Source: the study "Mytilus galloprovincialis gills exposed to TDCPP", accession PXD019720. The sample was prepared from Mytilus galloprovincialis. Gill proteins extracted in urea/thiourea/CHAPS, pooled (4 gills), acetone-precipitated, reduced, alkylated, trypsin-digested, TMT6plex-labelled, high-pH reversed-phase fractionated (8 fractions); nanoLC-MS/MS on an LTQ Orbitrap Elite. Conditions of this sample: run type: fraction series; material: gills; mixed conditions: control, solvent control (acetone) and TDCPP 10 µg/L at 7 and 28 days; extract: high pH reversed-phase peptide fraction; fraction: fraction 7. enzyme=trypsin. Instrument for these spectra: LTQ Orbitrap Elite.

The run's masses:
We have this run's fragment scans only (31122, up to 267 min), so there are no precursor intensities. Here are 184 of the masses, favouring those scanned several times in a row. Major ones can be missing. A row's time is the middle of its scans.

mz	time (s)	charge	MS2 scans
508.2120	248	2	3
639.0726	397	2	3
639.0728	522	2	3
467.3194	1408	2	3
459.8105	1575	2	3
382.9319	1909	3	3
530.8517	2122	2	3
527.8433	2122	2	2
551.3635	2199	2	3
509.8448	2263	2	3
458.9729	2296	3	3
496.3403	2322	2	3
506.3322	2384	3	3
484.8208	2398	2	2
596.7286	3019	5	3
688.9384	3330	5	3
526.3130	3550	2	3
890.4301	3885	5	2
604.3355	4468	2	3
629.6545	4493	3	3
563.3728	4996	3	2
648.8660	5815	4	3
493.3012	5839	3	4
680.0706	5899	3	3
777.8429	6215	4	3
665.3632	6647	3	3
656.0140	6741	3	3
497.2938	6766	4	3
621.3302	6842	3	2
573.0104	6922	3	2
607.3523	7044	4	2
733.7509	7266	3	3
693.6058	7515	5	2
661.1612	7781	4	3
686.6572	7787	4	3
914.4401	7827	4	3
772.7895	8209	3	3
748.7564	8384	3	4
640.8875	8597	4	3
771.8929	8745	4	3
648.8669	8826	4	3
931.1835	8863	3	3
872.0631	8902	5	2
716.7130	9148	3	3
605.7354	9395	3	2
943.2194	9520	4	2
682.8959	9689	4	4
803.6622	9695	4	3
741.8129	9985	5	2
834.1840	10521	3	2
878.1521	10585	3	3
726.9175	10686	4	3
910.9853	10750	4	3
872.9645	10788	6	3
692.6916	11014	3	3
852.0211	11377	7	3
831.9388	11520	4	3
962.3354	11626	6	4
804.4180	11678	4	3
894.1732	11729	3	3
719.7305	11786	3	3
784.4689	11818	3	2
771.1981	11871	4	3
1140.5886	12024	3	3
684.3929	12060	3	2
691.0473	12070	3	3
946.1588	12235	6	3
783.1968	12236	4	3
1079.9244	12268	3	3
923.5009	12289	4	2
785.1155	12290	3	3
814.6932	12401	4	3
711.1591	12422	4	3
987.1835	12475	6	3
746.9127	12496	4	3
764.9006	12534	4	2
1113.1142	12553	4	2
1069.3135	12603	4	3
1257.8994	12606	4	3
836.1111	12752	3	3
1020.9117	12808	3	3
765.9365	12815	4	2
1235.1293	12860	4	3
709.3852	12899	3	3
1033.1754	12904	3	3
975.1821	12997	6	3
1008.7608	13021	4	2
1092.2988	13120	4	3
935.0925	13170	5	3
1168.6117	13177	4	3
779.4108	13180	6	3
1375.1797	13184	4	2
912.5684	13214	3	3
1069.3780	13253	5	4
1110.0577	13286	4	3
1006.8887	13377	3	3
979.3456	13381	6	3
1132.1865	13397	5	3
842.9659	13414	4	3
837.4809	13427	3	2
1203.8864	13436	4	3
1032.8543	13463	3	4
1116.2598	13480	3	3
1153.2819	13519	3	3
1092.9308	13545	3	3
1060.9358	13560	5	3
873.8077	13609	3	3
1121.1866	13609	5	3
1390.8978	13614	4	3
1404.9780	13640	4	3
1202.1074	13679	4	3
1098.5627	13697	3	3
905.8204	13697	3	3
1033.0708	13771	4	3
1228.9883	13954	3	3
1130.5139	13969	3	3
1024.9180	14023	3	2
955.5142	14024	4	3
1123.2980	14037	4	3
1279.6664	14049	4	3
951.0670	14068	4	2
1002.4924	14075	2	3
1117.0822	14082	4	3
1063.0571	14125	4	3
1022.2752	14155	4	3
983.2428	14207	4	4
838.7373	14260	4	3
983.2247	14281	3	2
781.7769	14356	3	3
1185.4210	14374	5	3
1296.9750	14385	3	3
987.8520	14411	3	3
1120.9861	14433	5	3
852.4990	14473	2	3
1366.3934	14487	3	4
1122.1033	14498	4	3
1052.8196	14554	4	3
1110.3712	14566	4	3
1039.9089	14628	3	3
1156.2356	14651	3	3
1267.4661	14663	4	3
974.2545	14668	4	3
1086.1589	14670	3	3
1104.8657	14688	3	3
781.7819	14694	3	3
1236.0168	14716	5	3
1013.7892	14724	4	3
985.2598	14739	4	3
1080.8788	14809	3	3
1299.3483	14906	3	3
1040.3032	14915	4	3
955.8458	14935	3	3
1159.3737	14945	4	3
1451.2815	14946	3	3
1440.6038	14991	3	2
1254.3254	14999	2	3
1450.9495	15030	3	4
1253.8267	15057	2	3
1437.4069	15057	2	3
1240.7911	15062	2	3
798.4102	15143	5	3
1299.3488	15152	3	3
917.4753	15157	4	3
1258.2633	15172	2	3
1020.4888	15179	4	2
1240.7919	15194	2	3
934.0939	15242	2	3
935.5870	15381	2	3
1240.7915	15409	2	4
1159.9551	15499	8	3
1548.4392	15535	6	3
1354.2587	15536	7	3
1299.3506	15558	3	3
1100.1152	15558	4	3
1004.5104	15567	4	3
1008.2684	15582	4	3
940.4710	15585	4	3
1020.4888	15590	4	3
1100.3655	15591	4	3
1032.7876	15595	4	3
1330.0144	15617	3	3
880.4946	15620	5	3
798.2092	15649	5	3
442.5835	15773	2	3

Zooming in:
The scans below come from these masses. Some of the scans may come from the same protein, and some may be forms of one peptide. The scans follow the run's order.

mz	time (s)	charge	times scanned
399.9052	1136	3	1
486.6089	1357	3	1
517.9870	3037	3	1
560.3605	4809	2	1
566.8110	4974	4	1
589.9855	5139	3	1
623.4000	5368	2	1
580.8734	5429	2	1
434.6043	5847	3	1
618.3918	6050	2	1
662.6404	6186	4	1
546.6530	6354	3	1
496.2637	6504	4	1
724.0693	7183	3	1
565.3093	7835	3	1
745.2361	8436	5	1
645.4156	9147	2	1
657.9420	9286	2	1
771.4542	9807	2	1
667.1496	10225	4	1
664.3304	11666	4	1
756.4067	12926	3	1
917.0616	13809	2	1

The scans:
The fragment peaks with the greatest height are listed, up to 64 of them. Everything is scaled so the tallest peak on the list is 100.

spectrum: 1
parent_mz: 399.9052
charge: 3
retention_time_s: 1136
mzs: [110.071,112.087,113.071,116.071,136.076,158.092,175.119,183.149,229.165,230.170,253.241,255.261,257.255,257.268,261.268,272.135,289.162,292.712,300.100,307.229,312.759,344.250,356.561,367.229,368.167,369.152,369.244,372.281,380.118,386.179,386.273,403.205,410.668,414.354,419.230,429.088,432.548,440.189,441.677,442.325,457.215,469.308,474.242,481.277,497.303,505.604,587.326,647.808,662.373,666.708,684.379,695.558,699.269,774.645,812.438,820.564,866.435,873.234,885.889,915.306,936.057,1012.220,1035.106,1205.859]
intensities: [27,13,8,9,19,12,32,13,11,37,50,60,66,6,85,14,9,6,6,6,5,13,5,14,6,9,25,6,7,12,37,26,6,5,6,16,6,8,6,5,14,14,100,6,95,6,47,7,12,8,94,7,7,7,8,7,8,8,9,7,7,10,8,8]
Identified fragments: {"Imm-R-17": 112.09, "y(1)-17": 158.09, "y(1)": 175.12, "cleaved tag": 230.17, "y(2)-17": 272.14, "y(2)": 289.16, "y(3)-17": 386.18, "b(1)": 386.27, "y(3)": 403.21, "y(4)-17": 457.22, "y(4)": 474.24, "b(2)-17": 497.30, "y(5)": 587.33, "y(6)": 684.38, "y(7)": 812.44}
Peptide call: (tmt)-RQPLANNR (confident, 99%)
From: NADH dehydrogenase (Ubiquinone) 1 alpha subcomplex subunit 10 (MGAL_10B001464, A0A8B6EMD6)

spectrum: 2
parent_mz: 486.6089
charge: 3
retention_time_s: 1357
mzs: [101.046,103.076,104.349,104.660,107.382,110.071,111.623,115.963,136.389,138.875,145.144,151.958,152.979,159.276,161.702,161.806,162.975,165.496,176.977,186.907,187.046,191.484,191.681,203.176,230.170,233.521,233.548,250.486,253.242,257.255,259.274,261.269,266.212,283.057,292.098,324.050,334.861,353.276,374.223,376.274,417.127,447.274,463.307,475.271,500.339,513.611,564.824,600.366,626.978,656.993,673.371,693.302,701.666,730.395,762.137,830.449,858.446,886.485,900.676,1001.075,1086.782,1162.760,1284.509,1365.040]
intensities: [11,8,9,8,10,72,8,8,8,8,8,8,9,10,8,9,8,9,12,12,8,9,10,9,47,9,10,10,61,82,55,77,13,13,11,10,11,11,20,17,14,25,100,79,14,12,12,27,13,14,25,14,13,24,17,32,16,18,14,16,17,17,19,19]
Identified fragments: {"Imm-H": 110.07, "cleaved tag": 230.17, "b(2)": 374.22, "y(1)": 376.27, "a(3)": 447.27, "y(2)": 463.31, "b(3)": 475.27, "y(3)": 600.37, "b(5)": 673.37, "b(6)": 730.40, "b(7)": 858.45, "y(6)": 886.49}
Peptide call: (tmt)-GSTPTGQHSK(tmt) (confident, 99%)
From: Tetraspanin-18 (MGAL_10B029975, A0A8B6DLE0)

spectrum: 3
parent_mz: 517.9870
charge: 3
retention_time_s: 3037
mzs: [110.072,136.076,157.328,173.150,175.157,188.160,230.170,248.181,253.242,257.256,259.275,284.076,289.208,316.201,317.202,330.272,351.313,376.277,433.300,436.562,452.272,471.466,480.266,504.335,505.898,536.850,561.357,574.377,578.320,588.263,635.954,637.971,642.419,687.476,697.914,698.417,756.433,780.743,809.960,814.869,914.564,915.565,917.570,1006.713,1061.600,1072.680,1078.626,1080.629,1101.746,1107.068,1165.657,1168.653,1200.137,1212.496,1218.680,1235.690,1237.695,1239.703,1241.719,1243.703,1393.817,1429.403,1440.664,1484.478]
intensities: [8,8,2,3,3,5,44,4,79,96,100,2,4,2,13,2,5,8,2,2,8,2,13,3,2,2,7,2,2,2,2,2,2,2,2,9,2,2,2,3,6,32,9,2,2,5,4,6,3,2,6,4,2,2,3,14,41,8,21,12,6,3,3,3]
Identified fragments: {"Imm-Y": 136.08, "cleaved tag": 230.17, "a(1)": 289.21, "b(1)": 317.20, "y(1)": 376.28, "a(2)": 452.27, "b(2)": 480.27, "y(2)": 504.34, "y(6)^2": 536.85, "y(3)": 561.36, "y(6)": 1072.68}
Peptide call: (tmt)-SYPGK(tmt)GQK(tmt) (likely, 75%) or other (unlikely, 25%)
From: LDLR chaperone MESD (MGAL_10B049479, A0A8B6DAX4), if the peptide is right

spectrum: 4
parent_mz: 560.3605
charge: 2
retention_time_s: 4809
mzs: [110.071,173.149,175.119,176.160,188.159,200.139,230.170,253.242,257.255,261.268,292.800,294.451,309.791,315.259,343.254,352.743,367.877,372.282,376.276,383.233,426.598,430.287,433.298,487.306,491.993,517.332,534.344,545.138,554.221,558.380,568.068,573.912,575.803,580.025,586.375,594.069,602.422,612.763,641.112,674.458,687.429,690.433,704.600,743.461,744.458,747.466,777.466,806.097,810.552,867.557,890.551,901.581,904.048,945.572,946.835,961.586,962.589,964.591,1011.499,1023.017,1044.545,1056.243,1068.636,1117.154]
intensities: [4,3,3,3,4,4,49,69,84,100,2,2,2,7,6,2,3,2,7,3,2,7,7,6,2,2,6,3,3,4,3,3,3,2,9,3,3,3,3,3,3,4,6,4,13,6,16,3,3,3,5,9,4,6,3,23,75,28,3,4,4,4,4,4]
Identified fragments: {"cleaved tag": 230.17, "a(1)": 315.26, "b(1)": 343.25, "y(1)": 376.28, "b(2)": 430.29, "y(2)": 433.30, "b(3)": 487.31, "y(3)": 534.34, "a(4)": 558.38, "b(4)": 586.38, "b(5)": 687.43, "y(5)": 690.43, "y(6)": 777.47}
Peptide call: (tmt)-ISGVTGK(tmt) (probable, 90%)
From: Stalled ribosome sensor GCN1-like HEAT repeats region domain-containing protein (MGAL_10B057936, A0A8B6CHQ8)

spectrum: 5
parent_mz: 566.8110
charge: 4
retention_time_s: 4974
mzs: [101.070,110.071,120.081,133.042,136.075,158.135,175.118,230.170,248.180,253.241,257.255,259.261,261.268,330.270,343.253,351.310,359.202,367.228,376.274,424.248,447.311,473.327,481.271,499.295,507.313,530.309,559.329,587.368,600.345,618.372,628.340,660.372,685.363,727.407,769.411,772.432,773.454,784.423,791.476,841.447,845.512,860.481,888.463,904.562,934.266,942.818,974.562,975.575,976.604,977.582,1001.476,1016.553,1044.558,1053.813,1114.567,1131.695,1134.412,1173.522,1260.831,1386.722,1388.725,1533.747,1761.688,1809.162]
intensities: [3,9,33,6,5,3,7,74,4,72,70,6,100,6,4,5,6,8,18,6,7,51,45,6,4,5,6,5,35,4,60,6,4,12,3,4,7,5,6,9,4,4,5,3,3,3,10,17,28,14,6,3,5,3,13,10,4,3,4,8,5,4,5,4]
Identified fragments: {"Imm-H": 110.07, "Imm-F": 120.08, "Imm-C(cam)": 133.04, "cleaved tag": 230.17, "b(1)": 367.23, "y(1)": 376.27, "b(2)": 424.25, "y(2)": 473.33, "b(3)": 481.27, "internal GDK(tmt)": 530.31, "y(3)": 587.37, "a(4)": 600.35, "b(4)": 628.34, "b(5)": 727.41, "y(9)^2": 769.41, "b(6)": 841.45, "b(7)": 1001.48, "b(9)": 1173.52}
Peptide call: (tmt)-HGGFVNC(cam)GDK(tmt)FNPK(tmt) (confident, 99%)
From: alpha-L-fucosidase (MGAL_10B001413, A0A8B6EZJ5)

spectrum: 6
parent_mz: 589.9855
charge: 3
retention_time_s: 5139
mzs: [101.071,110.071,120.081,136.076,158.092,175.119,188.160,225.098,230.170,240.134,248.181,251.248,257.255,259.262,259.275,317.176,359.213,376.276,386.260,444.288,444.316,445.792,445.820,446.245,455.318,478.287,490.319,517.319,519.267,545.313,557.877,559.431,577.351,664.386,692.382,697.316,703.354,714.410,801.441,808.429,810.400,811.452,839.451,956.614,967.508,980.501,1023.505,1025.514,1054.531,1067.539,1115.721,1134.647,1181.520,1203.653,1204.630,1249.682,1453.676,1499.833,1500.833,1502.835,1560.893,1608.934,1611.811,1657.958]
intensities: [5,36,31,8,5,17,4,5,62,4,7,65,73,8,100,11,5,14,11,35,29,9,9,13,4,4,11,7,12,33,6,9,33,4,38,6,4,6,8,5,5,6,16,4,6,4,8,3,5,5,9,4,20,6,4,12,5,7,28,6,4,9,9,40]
Identified fragments: {"Imm-Y": 136.08, "y(1)-17": 158.09, "y(1)": 175.12, "cleaved tag": 230.17, "y(4)": 519.27, "a(1)": 559.43, "b(6)": 1134.65, "y(10)": 1181.52, "b(7)": 1249.68}
Peptide call: (tmt)-K(tmt)PEYSADSWAR (probable, 90%)
From: Cilia- and flagella-associated protein 97 (MGAL_10B037556, A0A8B6G465)

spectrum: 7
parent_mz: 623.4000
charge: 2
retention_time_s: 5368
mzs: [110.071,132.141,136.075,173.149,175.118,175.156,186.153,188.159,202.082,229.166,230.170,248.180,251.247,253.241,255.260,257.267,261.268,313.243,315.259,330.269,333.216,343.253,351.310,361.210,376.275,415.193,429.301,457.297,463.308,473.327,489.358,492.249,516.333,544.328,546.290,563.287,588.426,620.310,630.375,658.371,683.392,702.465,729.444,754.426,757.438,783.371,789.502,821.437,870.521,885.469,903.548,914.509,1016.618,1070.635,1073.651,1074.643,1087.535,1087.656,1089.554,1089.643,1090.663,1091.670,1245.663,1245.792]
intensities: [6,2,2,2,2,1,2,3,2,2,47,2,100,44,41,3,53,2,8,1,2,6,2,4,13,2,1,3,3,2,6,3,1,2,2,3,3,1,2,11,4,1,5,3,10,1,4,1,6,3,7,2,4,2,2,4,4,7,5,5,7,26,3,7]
Identified fragments: {"cleaved tag": 230.17, "a(1)": 315.26, "b(1)": 343.25, "y(1)": 376.28, "a(2)": 429.30, "b(2)": 457.30, "y(2)": 489.36, "a(3)": 516.33, "b(3)": 544.33, "y(3)": 588.43, "a(4)": 630.38, "b(4)": 658.37, "y(4)": 702.47, "a(5)": 729.44, "b(5)": 757.44, "y(5)": 789.50, "b(6)": 870.52, "y(6)": 903.55, "parent": 1245.79}
Peptide call: (tmt)-LNSNVIK(tmt) (possible, 50%) or (tmt)-INSNVLK(tmt) (possible, 50%)
From: Transformation/transcription domain-associated protein (MGAL_10B012477, A0A8B6F398)
Probable co-eluting peptide: (tmt)-MMAGYSK(tmt) (2+), giving y(2) 463.31, b(2) 492.25, b(3) 563.29, b(4) 620.31, y(4) 683.39, y(5) 754.43, b(5) 783.37, y(6) 885.47

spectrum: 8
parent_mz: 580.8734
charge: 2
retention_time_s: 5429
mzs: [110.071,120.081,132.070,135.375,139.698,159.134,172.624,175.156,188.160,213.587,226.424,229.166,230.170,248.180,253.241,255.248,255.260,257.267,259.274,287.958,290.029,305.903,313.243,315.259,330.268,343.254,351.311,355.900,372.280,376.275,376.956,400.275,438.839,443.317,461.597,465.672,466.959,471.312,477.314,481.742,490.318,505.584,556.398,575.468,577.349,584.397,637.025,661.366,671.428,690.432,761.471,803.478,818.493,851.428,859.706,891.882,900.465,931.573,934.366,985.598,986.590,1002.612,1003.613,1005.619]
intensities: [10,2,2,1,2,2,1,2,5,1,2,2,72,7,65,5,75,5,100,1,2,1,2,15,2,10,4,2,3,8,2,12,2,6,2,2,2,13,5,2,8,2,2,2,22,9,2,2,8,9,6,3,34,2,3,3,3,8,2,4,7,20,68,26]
Identified fragments: {"cleaved tag": 230.17, "a(1)": 315.26, "b(1)": 343.25, "a(2)": 372.28, "y(1)": 376.28, "b(2)": 400.28, "a(3)": 443.32, "b(3)": 471.31, "y(2)": 490.32, "a(4)": 556.40, "y(3)": 577.35, "b(4)": 584.40, "b(5)": 671.43, "y(4)": 690.43, "y(5)": 761.47, "y(6)": 818.49}
Peptide call: (tmt)-IGALSNK(tmt) (probable, 90%)
From: hydroxyacylglutathione hydrolase (MGAL_10B033463, A0A8B6E436)

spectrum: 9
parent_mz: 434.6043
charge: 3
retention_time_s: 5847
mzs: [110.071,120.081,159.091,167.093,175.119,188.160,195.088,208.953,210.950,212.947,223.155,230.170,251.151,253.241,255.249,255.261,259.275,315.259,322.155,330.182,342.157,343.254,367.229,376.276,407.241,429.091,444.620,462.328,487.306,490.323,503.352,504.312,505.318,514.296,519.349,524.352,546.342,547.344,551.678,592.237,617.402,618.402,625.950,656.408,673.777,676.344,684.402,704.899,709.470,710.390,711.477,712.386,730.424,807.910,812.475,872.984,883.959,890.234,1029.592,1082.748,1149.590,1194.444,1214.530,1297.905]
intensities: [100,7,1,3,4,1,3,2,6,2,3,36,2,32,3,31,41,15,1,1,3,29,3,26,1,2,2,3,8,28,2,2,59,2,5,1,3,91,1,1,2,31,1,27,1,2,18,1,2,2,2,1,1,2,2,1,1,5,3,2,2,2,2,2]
Identified fragments: {"Imm-H": 110.07, "Imm-F": 120.08, "internal GH-28": 167.09, "internal GH": 195.09, "internal HI-28": 223.16, "cleaved tag": 230.17, "internal HI": 251.15, "a(1)": 315.26, "internal FGH": 342.16, "b(1)": 343.25, "y(1)": 376.28, "a(2)": 462.33, "y(2)-18": 487.31, "b(2)": 490.32, "y(2)": 505.32, "a(3)": 519.35, "b(3)": 547.34, "y(3)": 618.40, "a(4)": 656.41, "b(4)": 684.40, "y(5)": 812.48}
Peptide call: (tmt)-LFGHIEK(tmt) (confident, 99%)
From: Protein FAM81A (MGAL_10B007960, A0A8B6EMS2)

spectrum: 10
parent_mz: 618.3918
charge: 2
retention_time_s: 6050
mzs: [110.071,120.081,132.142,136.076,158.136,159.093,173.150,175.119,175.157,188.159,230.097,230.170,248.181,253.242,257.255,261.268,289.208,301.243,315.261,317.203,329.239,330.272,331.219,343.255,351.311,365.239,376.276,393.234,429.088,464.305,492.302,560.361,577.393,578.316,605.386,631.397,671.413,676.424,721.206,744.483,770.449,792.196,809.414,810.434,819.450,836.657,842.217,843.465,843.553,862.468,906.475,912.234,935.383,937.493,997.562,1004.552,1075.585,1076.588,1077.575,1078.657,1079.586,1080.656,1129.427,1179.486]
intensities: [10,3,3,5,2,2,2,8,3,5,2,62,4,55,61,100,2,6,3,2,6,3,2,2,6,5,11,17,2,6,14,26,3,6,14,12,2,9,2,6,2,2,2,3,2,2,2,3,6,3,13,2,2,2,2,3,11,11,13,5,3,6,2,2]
Identified fragments: {"Imm-Y": 136.08, "cleaved tag": 230.17, "a(1)": 365.24, "y(1)": 376.28, "b(1)": 393.23, "a(2)": 464.31, "b(2)": 492.30, "y(3)": 560.36, "a(3)": 577.39, "b(3)": 605.39, "y(4)": 631.40, "b(4)": 676.42, "y(5)": 744.48, "y(6)": 843.55}
Peptide call: (tmt)-YVLAPSK(tmt) (confident, 98%)
From: Matrix metalloproteinase-17 (Membrane-inserted) (MGAL_10B044527, A0A8B6CG54)

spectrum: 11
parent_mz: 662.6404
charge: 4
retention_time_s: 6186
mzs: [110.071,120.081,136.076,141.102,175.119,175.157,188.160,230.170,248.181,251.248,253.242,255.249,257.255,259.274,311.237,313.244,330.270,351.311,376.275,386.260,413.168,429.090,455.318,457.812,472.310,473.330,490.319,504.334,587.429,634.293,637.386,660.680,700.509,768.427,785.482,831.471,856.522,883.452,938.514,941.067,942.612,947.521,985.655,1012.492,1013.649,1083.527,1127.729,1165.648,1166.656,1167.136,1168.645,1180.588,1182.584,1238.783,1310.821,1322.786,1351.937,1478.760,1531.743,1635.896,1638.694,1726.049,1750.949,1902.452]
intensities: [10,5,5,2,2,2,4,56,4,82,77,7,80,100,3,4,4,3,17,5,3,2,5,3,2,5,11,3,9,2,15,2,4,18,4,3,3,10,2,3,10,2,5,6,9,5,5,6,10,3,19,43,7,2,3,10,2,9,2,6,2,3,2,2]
Identified fragments: {"Imm-F": 120.08, "cleaved tag": 230.17, "y(1)": 376.28, "internal PAED": 413.17, "y(2)-18": 472.31, "y(2)": 490.32, "b(1)": 587.43, "y(3)": 637.39, "b(2)": 700.51, "y(4)": 768.43, "y(5)": 883.45, "b(4)": 942.61, "a(5)": 985.66, "y(6)": 1012.49, "b(5)": 1013.65, "y(7)": 1083.53, "y(8)": 1180.59}
Peptide call: (tmt)-K(tmt)IQNAPK(tmt)PAEDMFNK(tmt) (confident, 99%)
From: Sperm microtubule inner protein 1 C-terminal domain-containing protein (MGAL_10B024071, A0A8B6G6D6)

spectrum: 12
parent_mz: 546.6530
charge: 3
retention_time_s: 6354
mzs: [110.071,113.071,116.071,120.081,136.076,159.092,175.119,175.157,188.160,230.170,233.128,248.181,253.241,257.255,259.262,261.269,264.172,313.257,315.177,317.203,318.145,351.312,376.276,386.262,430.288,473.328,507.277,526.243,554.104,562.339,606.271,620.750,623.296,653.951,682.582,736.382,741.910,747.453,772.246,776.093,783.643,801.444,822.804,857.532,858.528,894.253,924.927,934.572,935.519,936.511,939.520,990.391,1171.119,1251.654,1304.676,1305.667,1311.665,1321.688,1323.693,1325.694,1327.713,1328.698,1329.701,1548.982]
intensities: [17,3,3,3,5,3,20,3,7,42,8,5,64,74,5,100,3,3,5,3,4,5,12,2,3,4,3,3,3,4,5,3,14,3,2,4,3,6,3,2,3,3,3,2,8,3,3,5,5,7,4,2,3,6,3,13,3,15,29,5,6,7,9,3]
Identified fragments: {"Imm-Y": 136.08, "y(1)": 175.12, "cleaved tag": 230.17, "b(1)": 317.20, "b(2)": 430.29, "y(4)": 526.24, "y(5)-17": 606.27, "y(5)": 623.30, "y(6)": 736.38}
Peptide call: (tmt)-SLDK(tmt)IPYGMR (probable, 90%)
From: Ras GTPase-activating-like protein IQGAP1 (MGAL_10B071058, A0A8B6EJ05)

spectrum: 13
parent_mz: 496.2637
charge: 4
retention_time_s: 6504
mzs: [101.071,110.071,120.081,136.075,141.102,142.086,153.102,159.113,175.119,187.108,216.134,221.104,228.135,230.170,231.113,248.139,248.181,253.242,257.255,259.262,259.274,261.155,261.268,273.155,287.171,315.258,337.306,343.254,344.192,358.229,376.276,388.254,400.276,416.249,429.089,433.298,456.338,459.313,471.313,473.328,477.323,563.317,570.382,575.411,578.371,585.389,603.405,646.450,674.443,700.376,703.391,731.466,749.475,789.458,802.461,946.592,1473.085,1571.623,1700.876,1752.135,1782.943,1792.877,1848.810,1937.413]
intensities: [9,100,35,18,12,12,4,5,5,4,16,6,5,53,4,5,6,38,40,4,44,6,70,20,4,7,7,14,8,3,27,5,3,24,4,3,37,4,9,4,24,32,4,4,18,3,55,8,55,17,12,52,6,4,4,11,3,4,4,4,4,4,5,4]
Identified fragments: {"Imm-Q": 101.07, "Imm-H": 110.07, "Imm-F": 120.08, "Imm-Y": 136.08, "cleaved tag": 230.17, "y(1)": 376.28, "a(1)": 388.25, "b(1)": 416.25, "y(2)-18": 459.31, "y(2)": 477.32, "b(2)": 563.32, "y(3)": 578.37, "b(3)": 700.38}
Peptide call: (tmt)-WFHQFYEHTTK(tmt) (confident, 99%)
From: NADH dehydrogenase (Ubiquinone) 1 alpha subcomplex subunit 10 (MGAL_10B001464, A0A8B6EMD6)

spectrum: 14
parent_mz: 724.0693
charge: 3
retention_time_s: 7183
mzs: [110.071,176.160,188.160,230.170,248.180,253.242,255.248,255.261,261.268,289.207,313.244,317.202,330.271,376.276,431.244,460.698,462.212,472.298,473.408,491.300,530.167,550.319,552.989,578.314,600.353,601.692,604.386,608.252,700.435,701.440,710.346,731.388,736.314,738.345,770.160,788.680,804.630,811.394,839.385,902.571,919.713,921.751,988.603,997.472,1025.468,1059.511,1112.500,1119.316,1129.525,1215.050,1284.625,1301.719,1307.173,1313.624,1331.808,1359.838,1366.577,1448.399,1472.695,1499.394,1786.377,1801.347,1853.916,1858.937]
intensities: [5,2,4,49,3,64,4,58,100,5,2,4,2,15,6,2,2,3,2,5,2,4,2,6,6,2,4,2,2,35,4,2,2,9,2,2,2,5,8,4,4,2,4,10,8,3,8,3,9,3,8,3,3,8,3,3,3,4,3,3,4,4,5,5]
Identified fragments: nothing assigned
Peptide call: none found

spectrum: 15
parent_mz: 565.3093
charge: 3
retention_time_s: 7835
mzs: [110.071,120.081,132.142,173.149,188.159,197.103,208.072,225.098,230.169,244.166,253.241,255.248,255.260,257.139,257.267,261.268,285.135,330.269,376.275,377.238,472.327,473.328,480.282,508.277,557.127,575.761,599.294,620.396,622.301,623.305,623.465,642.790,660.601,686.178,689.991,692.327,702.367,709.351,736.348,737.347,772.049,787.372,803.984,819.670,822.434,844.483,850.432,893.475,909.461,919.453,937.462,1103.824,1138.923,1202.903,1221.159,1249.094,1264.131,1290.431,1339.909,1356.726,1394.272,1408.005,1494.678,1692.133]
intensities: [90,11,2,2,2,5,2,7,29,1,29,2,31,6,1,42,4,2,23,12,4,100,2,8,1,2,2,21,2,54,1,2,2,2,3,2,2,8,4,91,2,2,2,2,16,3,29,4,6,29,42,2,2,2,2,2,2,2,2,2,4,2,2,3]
Identified fragments: {"Imm-H": 110.07, "Imm-F": 120.08, "internal SH-28": 197.10, "internal SH": 225.10, "cleaved tag": 230.17, "internal HF-28": 257.14, "internal HF": 285.14, "y(1)": 376.28, "b(1)": 377.24, "y(2)": 473.33, "a(2)": 480.28, "b(2)": 508.28, "y(3)": 620.40, "b(3)": 623.31, "a(4)": 709.35, "b(4)": 737.35, "a(5)": 822.43, "y(5)": 844.48, "b(5)": 850.43, "b(6)-18": 919.45, "b(6)": 937.46}
Peptide call: (tmt)-FMDNISHFPK(tmt) (confident, 99%)
From: Cilia- and flagella-associated protein 97 (MGAL_10B037556, A0A8B6G465)

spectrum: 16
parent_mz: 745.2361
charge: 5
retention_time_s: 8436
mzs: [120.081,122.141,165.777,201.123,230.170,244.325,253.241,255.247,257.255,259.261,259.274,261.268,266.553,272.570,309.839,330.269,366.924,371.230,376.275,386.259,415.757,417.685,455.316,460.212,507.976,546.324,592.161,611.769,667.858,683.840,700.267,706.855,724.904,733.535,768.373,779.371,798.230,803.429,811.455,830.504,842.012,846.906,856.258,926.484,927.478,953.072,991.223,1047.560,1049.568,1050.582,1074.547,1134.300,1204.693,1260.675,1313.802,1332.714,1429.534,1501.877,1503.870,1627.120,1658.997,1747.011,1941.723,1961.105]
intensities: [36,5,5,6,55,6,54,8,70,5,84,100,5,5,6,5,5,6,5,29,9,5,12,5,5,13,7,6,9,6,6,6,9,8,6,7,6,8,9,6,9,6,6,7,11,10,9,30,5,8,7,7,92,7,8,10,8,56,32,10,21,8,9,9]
Identified fragments: {"Imm-F": 120.08, "cleaved tag": 230.17, "y(1)": 376.28, "b(3)^2": 415.76, "b(8)^2": 667.86, "y(2)": 733.54, "b(11)^2": 803.43, "b(3)": 830.50, "y(11)^2": 953.07, "y(7)": 1204.69, "y(9)": 1659.00}
Peptide call: (tmt)-K(tmt)QDNGEGFLGTVIFVPK(tmt)PGSDDK(tmt)K(tmt) (probable, 90%)
From: Poly [ADP-ribose] polymerase (MGAL_10B083871, A0A8B6CDI4)

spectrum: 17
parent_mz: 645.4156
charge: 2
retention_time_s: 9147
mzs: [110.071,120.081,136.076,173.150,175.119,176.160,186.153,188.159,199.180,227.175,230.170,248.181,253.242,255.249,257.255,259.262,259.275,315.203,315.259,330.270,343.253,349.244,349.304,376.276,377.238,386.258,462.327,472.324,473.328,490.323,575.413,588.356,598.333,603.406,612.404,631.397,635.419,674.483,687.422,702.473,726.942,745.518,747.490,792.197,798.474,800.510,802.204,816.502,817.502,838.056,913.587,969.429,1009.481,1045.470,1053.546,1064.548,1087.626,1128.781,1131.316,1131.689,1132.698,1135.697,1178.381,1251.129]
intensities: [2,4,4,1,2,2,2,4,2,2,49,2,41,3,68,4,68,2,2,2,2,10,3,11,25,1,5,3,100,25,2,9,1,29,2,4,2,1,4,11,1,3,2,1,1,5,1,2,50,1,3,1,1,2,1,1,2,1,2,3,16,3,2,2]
Identified fragments: {"Imm-F": 120.08, "internal LL-28": 199.18, "internal LL": 227.18, "cleaved tag": 230.17, "a(1)": 349.24, "y(1)": 376.28, "b(1)": 377.24, "a(2)": 462.33, "y(2)": 473.33, "b(2)": 490.32, "a(3)": 575.41, "y(3)": 588.36, "b(3)": 603.41, "a(4)": 674.48, "y(4)": 687.42, "b(4)": 702.47, "y(5)": 800.51, "b(5)": 817.50, "y(6)": 913.59}
Peptide call: (tmt)-FLLVDPK(tmt) (confident, 99%)
From: Checkpoint serine/threonine-protein kinase (MGAL_10B078788, A0A8B6GKB9)

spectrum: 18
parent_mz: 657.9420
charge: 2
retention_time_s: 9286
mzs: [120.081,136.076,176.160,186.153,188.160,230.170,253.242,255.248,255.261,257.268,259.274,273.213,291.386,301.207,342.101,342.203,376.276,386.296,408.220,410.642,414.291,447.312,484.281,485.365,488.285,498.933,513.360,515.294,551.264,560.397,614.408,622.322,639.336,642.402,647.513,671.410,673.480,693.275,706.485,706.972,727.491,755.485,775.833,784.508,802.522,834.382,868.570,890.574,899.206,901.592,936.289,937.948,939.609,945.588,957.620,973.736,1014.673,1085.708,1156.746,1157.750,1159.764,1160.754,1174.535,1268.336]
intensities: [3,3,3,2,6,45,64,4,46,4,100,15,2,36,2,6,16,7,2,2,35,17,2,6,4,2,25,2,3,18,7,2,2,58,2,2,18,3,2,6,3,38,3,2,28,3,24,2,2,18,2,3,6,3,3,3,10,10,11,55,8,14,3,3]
Identified fragments: {"cleaved tag": 230.17, "a(1)": 273.21, "b(1)": 301.21, "internal LVE": 342.20, "y(1)": 376.28, "a(2)": 386.30, "b(2)": 414.29, "y(2)": 447.31, "a(3)": 485.37, "b(3)": 513.36, "y(3)": 560.40, "a(4)": 614.41, "b(4)": 642.40, "y(4)": 673.48, "a(5)": 727.49, "b(5)": 755.49, "y(5)-18": 784.51, "y(5)": 802.52, "b(6)": 868.57, "y(6)": 901.59, "b(7)": 939.61, "y(7)": 1014.67}
Peptide call: (tmt)-ALVEILAK(tmt) (confident, 99%)
From: hydroxyacylglutathione hydrolase (MGAL_10B033463, A0A8B6E436)

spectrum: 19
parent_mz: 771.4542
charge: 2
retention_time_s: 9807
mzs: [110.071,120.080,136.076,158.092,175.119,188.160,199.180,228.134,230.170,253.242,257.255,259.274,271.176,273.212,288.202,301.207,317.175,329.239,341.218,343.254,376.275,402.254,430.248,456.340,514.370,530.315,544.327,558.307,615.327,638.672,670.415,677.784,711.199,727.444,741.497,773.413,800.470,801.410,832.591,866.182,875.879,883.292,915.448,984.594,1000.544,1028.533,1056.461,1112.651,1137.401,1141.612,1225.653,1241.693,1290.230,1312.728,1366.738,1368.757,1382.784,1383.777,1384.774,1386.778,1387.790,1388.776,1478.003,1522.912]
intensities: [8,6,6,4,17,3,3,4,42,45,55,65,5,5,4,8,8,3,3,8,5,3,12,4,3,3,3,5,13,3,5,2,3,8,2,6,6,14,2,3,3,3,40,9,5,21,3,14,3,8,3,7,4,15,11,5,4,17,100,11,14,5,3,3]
Identified fragments: {"y(1)-17": 158.09, "y(1)": 175.12, "cleaved tag": 230.17, "y(2)-17": 271.18, "a(1)": 273.21, "y(2)": 288.20, "b(1)": 301.21, "internal NII": 341.22, "a(2)": 402.25, "b(2)": 430.25, "y(4)": 514.37, "a(3)": 530.32, "b(3)": 558.31, "b(4)": 615.33, "y(6)": 741.50, "a(5)": 773.41, "b(5)": 801.41, "b(6)": 915.45, "y(8)": 984.59, "a(7)": 1000.54, "b(7)": 1028.53, "y(9)": 1112.65, "b(8)": 1141.61, "y(10)": 1241.69}
Peptide call: (tmt)-AEQGWNIIILR (confident, 99%)
From: UDP-N-acetylglucosamine 4-epimerase (MGAL_10B068833, A0A8B6EYD6)

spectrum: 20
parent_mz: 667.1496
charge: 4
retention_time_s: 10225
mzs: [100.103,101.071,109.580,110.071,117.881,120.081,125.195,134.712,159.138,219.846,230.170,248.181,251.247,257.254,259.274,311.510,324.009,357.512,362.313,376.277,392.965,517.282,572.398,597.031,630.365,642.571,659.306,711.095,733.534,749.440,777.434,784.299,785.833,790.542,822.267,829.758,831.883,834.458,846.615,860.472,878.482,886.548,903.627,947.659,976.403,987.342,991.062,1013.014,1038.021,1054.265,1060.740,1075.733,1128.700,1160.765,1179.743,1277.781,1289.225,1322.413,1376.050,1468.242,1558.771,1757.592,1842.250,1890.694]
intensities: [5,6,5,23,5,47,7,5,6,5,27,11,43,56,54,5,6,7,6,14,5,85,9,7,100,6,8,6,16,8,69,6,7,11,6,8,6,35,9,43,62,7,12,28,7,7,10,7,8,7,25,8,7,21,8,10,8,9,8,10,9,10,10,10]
Identified fragments: {"Imm-Q": 101.07, "Imm-F": 120.08, "cleaved tag": 230.17, "y(1)": 376.28, "b(3)": 517.28, "internal TLK(tmt)": 572.40, "b(4)": 630.37, "y(2)": 733.53, "a(5)": 749.44, "b(5)": 777.43, "y(3)": 846.62, "b(6)-18": 860.47, "b(6)": 878.48, "y(4)": 947.66, "y(5)": 1060.74}
Peptide call: (tmt)-ATDLFTINQDSGIITLK(tmt)K(tmt) (confident, 99%)
From: Protocadherin Fat 4 (MGAL_10B068602, A0A8B6FW24)

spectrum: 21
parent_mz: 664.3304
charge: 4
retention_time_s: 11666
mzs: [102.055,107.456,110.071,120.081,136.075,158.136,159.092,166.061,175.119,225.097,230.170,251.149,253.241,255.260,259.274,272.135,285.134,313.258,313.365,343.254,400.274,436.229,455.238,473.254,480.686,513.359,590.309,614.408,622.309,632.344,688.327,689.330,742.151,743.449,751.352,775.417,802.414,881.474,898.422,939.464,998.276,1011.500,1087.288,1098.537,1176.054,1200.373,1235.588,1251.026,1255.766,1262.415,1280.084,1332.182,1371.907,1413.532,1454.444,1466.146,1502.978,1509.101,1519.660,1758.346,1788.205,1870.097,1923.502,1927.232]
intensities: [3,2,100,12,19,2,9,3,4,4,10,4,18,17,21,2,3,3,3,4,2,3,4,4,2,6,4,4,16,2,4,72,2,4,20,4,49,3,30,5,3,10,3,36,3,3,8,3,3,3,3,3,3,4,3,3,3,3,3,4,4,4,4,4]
Identified fragments: {"Imm-E": 102.06, "Imm-H": 110.07, "Imm-F": 120.08, "Imm-Y": 136.08, "Imm-W": 159.09, "y(1)": 175.12, "internal HS": 225.10, "cleaved tag": 230.17, "internal LH": 251.15, "y(2)-17": 272.14, "internal HF": 285.13, "y(3)": 436.23, "internal LHFG": 455.24, "b(2)": 473.25, "y(4)": 622.31, "b(4)": 689.33, "y(5)": 751.35, "b(5)": 802.41, "y(6)": 898.42, "b(6)": 939.46, "y(7)": 1011.50, "y(8)": 1098.54, "y(9)": 1235.59}
Peptide call: (tmt)-ENTDLHFGLYHSLFEWFNR (confident, 99%)
From: alpha-L-fucosidase (MGAL_10B001413, A0A8B6EZJ5)

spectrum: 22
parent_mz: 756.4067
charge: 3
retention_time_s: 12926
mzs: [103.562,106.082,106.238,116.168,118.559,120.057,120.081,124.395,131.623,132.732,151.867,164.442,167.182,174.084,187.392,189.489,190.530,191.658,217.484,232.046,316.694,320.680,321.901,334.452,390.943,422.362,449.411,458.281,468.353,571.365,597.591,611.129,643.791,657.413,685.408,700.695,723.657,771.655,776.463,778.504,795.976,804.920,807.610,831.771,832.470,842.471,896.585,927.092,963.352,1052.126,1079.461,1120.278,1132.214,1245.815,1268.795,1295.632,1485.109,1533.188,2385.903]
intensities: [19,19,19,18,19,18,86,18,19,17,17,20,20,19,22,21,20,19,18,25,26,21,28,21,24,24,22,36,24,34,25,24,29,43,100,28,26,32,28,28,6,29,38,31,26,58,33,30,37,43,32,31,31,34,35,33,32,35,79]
Identified fragments: nothing assigned
Peptide call: unknown

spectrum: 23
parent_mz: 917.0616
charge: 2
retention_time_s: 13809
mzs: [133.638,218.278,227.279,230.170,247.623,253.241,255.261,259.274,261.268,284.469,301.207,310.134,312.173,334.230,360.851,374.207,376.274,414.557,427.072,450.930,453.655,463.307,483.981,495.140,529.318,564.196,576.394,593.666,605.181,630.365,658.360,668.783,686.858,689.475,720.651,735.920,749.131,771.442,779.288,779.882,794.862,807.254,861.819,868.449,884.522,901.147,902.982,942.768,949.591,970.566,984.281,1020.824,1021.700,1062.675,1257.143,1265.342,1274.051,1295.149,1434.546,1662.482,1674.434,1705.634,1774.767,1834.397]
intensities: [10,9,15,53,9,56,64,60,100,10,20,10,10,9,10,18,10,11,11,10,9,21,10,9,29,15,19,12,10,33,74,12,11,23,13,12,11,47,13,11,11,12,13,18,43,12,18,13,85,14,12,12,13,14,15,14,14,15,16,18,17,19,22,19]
Identified fragments: {"cleaved tag": 230.17, "b(1)": 301.21, "internal LPY": 374.21, "y(1)": 376.27, "y(2)": 463.31, "b(3)": 529.32, "y(3)": 576.39, "a(4)": 630.37, "b(4)": 658.36, "y(4)": 689.48, "b(5)": 771.44, "b(6)": 884.52, "y(6)": 949.59, "y(7)": 1062.68}
Peptide call: (tmt)-ALDEILPYLLSK(tmt) (confident, 99%)
From: Stalled ribosome sensor GCN1-like HEAT repeats region domain-containing protein (MGAL_10B057936, A0A8B6CHQ8)

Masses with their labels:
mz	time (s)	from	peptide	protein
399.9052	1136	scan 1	(tmt)-RQPLANNR	NADH dehydrogenase (Ubiquinone) 1 alpha subcomplex subunit 10 (A0A8B6EMD6)
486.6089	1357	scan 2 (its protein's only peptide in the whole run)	(tmt)-GSTPTGQHSK(tmt)	Tetraspanin-18 (A0A8B6DLE0) (rests on one peptide)
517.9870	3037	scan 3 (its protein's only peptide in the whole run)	(tmt)-SYPGK(tmt)GQK(tmt) (uncertain)	LDLR chaperone MESD (A0A8B6DAX4), if the peptide is right (rests on one peptide)
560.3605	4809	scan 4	(tmt)-ISGVTGK(tmt)	Stalled ribosome sensor GCN1-like HEAT repeats region domain-containing protein (A0A8B6CHQ8)
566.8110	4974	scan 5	(tmt)-HGGFVNC(cam)GDK(tmt)FNPK(tmt)	alpha-L-fucosidase (A0A8B6EZJ5)
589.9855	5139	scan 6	(tmt)-K(tmt)PEYSADSWAR	Cilia- and flagella-associated protein 97 (A0A8B6G465)
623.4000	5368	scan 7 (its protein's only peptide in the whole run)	(tmt)-LNSNVIK(tmt) (I or L uncertain)	Transformation/transcription domain-associated protein (A0A8B6F398) (rests on one peptide)
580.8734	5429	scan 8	(tmt)-IGALSNK(tmt)	hydroxyacylglutathione hydrolase (A0A8B6E436)
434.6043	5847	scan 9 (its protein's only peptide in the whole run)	(tmt)-LFGHIEK(tmt)	Protein FAM81A (A0A8B6EMS2) (rests on one peptide)
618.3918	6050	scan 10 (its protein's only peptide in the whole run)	(tmt)-YVLAPSK(tmt)	Matrix metalloproteinase-17 (Membrane-inserted) (A0A8B6CG54) (rests on one peptide)
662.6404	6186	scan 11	(tmt)-K(tmt)IQNAPK(tmt)PAEDMFNK(tmt)	Sperm microtubule inner protein 1 C-terminal domain-containing protein (A0A8B6G6D6)
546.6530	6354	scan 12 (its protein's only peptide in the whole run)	(tmt)-SLDK(tmt)IPYGMR	Ras GTPase-activating-like protein IQGAP1 (A0A8B6EJ05) (rests on one peptide)
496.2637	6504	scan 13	(tmt)-WFHQFYEHTTK(tmt)	NADH dehydrogenase (Ubiquinone) 1 alpha subcomplex subunit 10 (A0A8B6EMD6)
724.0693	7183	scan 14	unknown	-
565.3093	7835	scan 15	(tmt)-FMDNISHFPK(tmt)	Cilia- and flagella-associated protein 97 (A0A8B6G465)
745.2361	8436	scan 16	(tmt)-K(tmt)QDNGEGFLGTVIFVPK(tmt)PGSDDK(tmt)K(tmt)	Poly [ADP-ribose] polymerase (A0A8B6CDI4)
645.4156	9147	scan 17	(tmt)-FLLVDPK(tmt)	Checkpoint serine/threonine-protein kinase (A0A8B6GKB9)
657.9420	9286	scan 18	(tmt)-ALVEILAK(tmt)	hydroxyacylglutathione hydrolase (A0A8B6E436)
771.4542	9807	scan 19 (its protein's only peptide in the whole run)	(tmt)-AEQGWNIIILR	UDP-N-acetylglucosamine 4-epimerase (A0A8B6EYD6) (rests on one peptide)
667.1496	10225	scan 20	(tmt)-ATDLFTINQDSGIITLK(tmt)K(tmt)	Protocadherin Fat 4 (A0A8B6FW24)
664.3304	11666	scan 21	(tmt)-ENTDLHFGLYHSLFEWFNR	alpha-L-fucosidase (A0A8B6EZJ5)
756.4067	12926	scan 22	unknown	-
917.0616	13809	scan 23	(tmt)-ALDEILPYLLSK(tmt)	Stalled ribosome sensor GCN1-like HEAT repeats region domain-containing protein (A0A8B6CHQ8)

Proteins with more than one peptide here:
- Scans 1 and 13: 2 peptides of NADH dehydrogenase (Ubiquinone) 1 alpha subcomplex subunit 10 (MGAL_10B001464, A0A8B6EMD6). These scans cover residues 64-74 and 395-402 of its 408 residues.
- Scans 4 and 23: 2 peptides of Stalled ribosome sensor GCN1-like HEAT repeats region domain-containing protein (MGAL_10B057936, A0A8B6CHQ8). These scans cover residues 225-231 and 419-430 of its 1046 residues.
- Scans 5 and 21: 2 peptides of alpha-L-fucosidase (MGAL_10B001413, A0A8B6EZJ5). These scans cover residues 163-181 and 263-276 of its 356 residues.
- Scans 6 and 15: 2 peptides of Cilia- and flagella-associated protein 97 (MGAL_10B037556, A0A8B6G465). These scans cover residues 126-136 and 144-153 of its 207 residues.
- Scans 8 and 18: 2 peptides of hydroxyacylglutathione hydrolase (MGAL_10B033463, A0A8B6E436). These scans cover residues 121-127 and 193-200 of its 295 residues.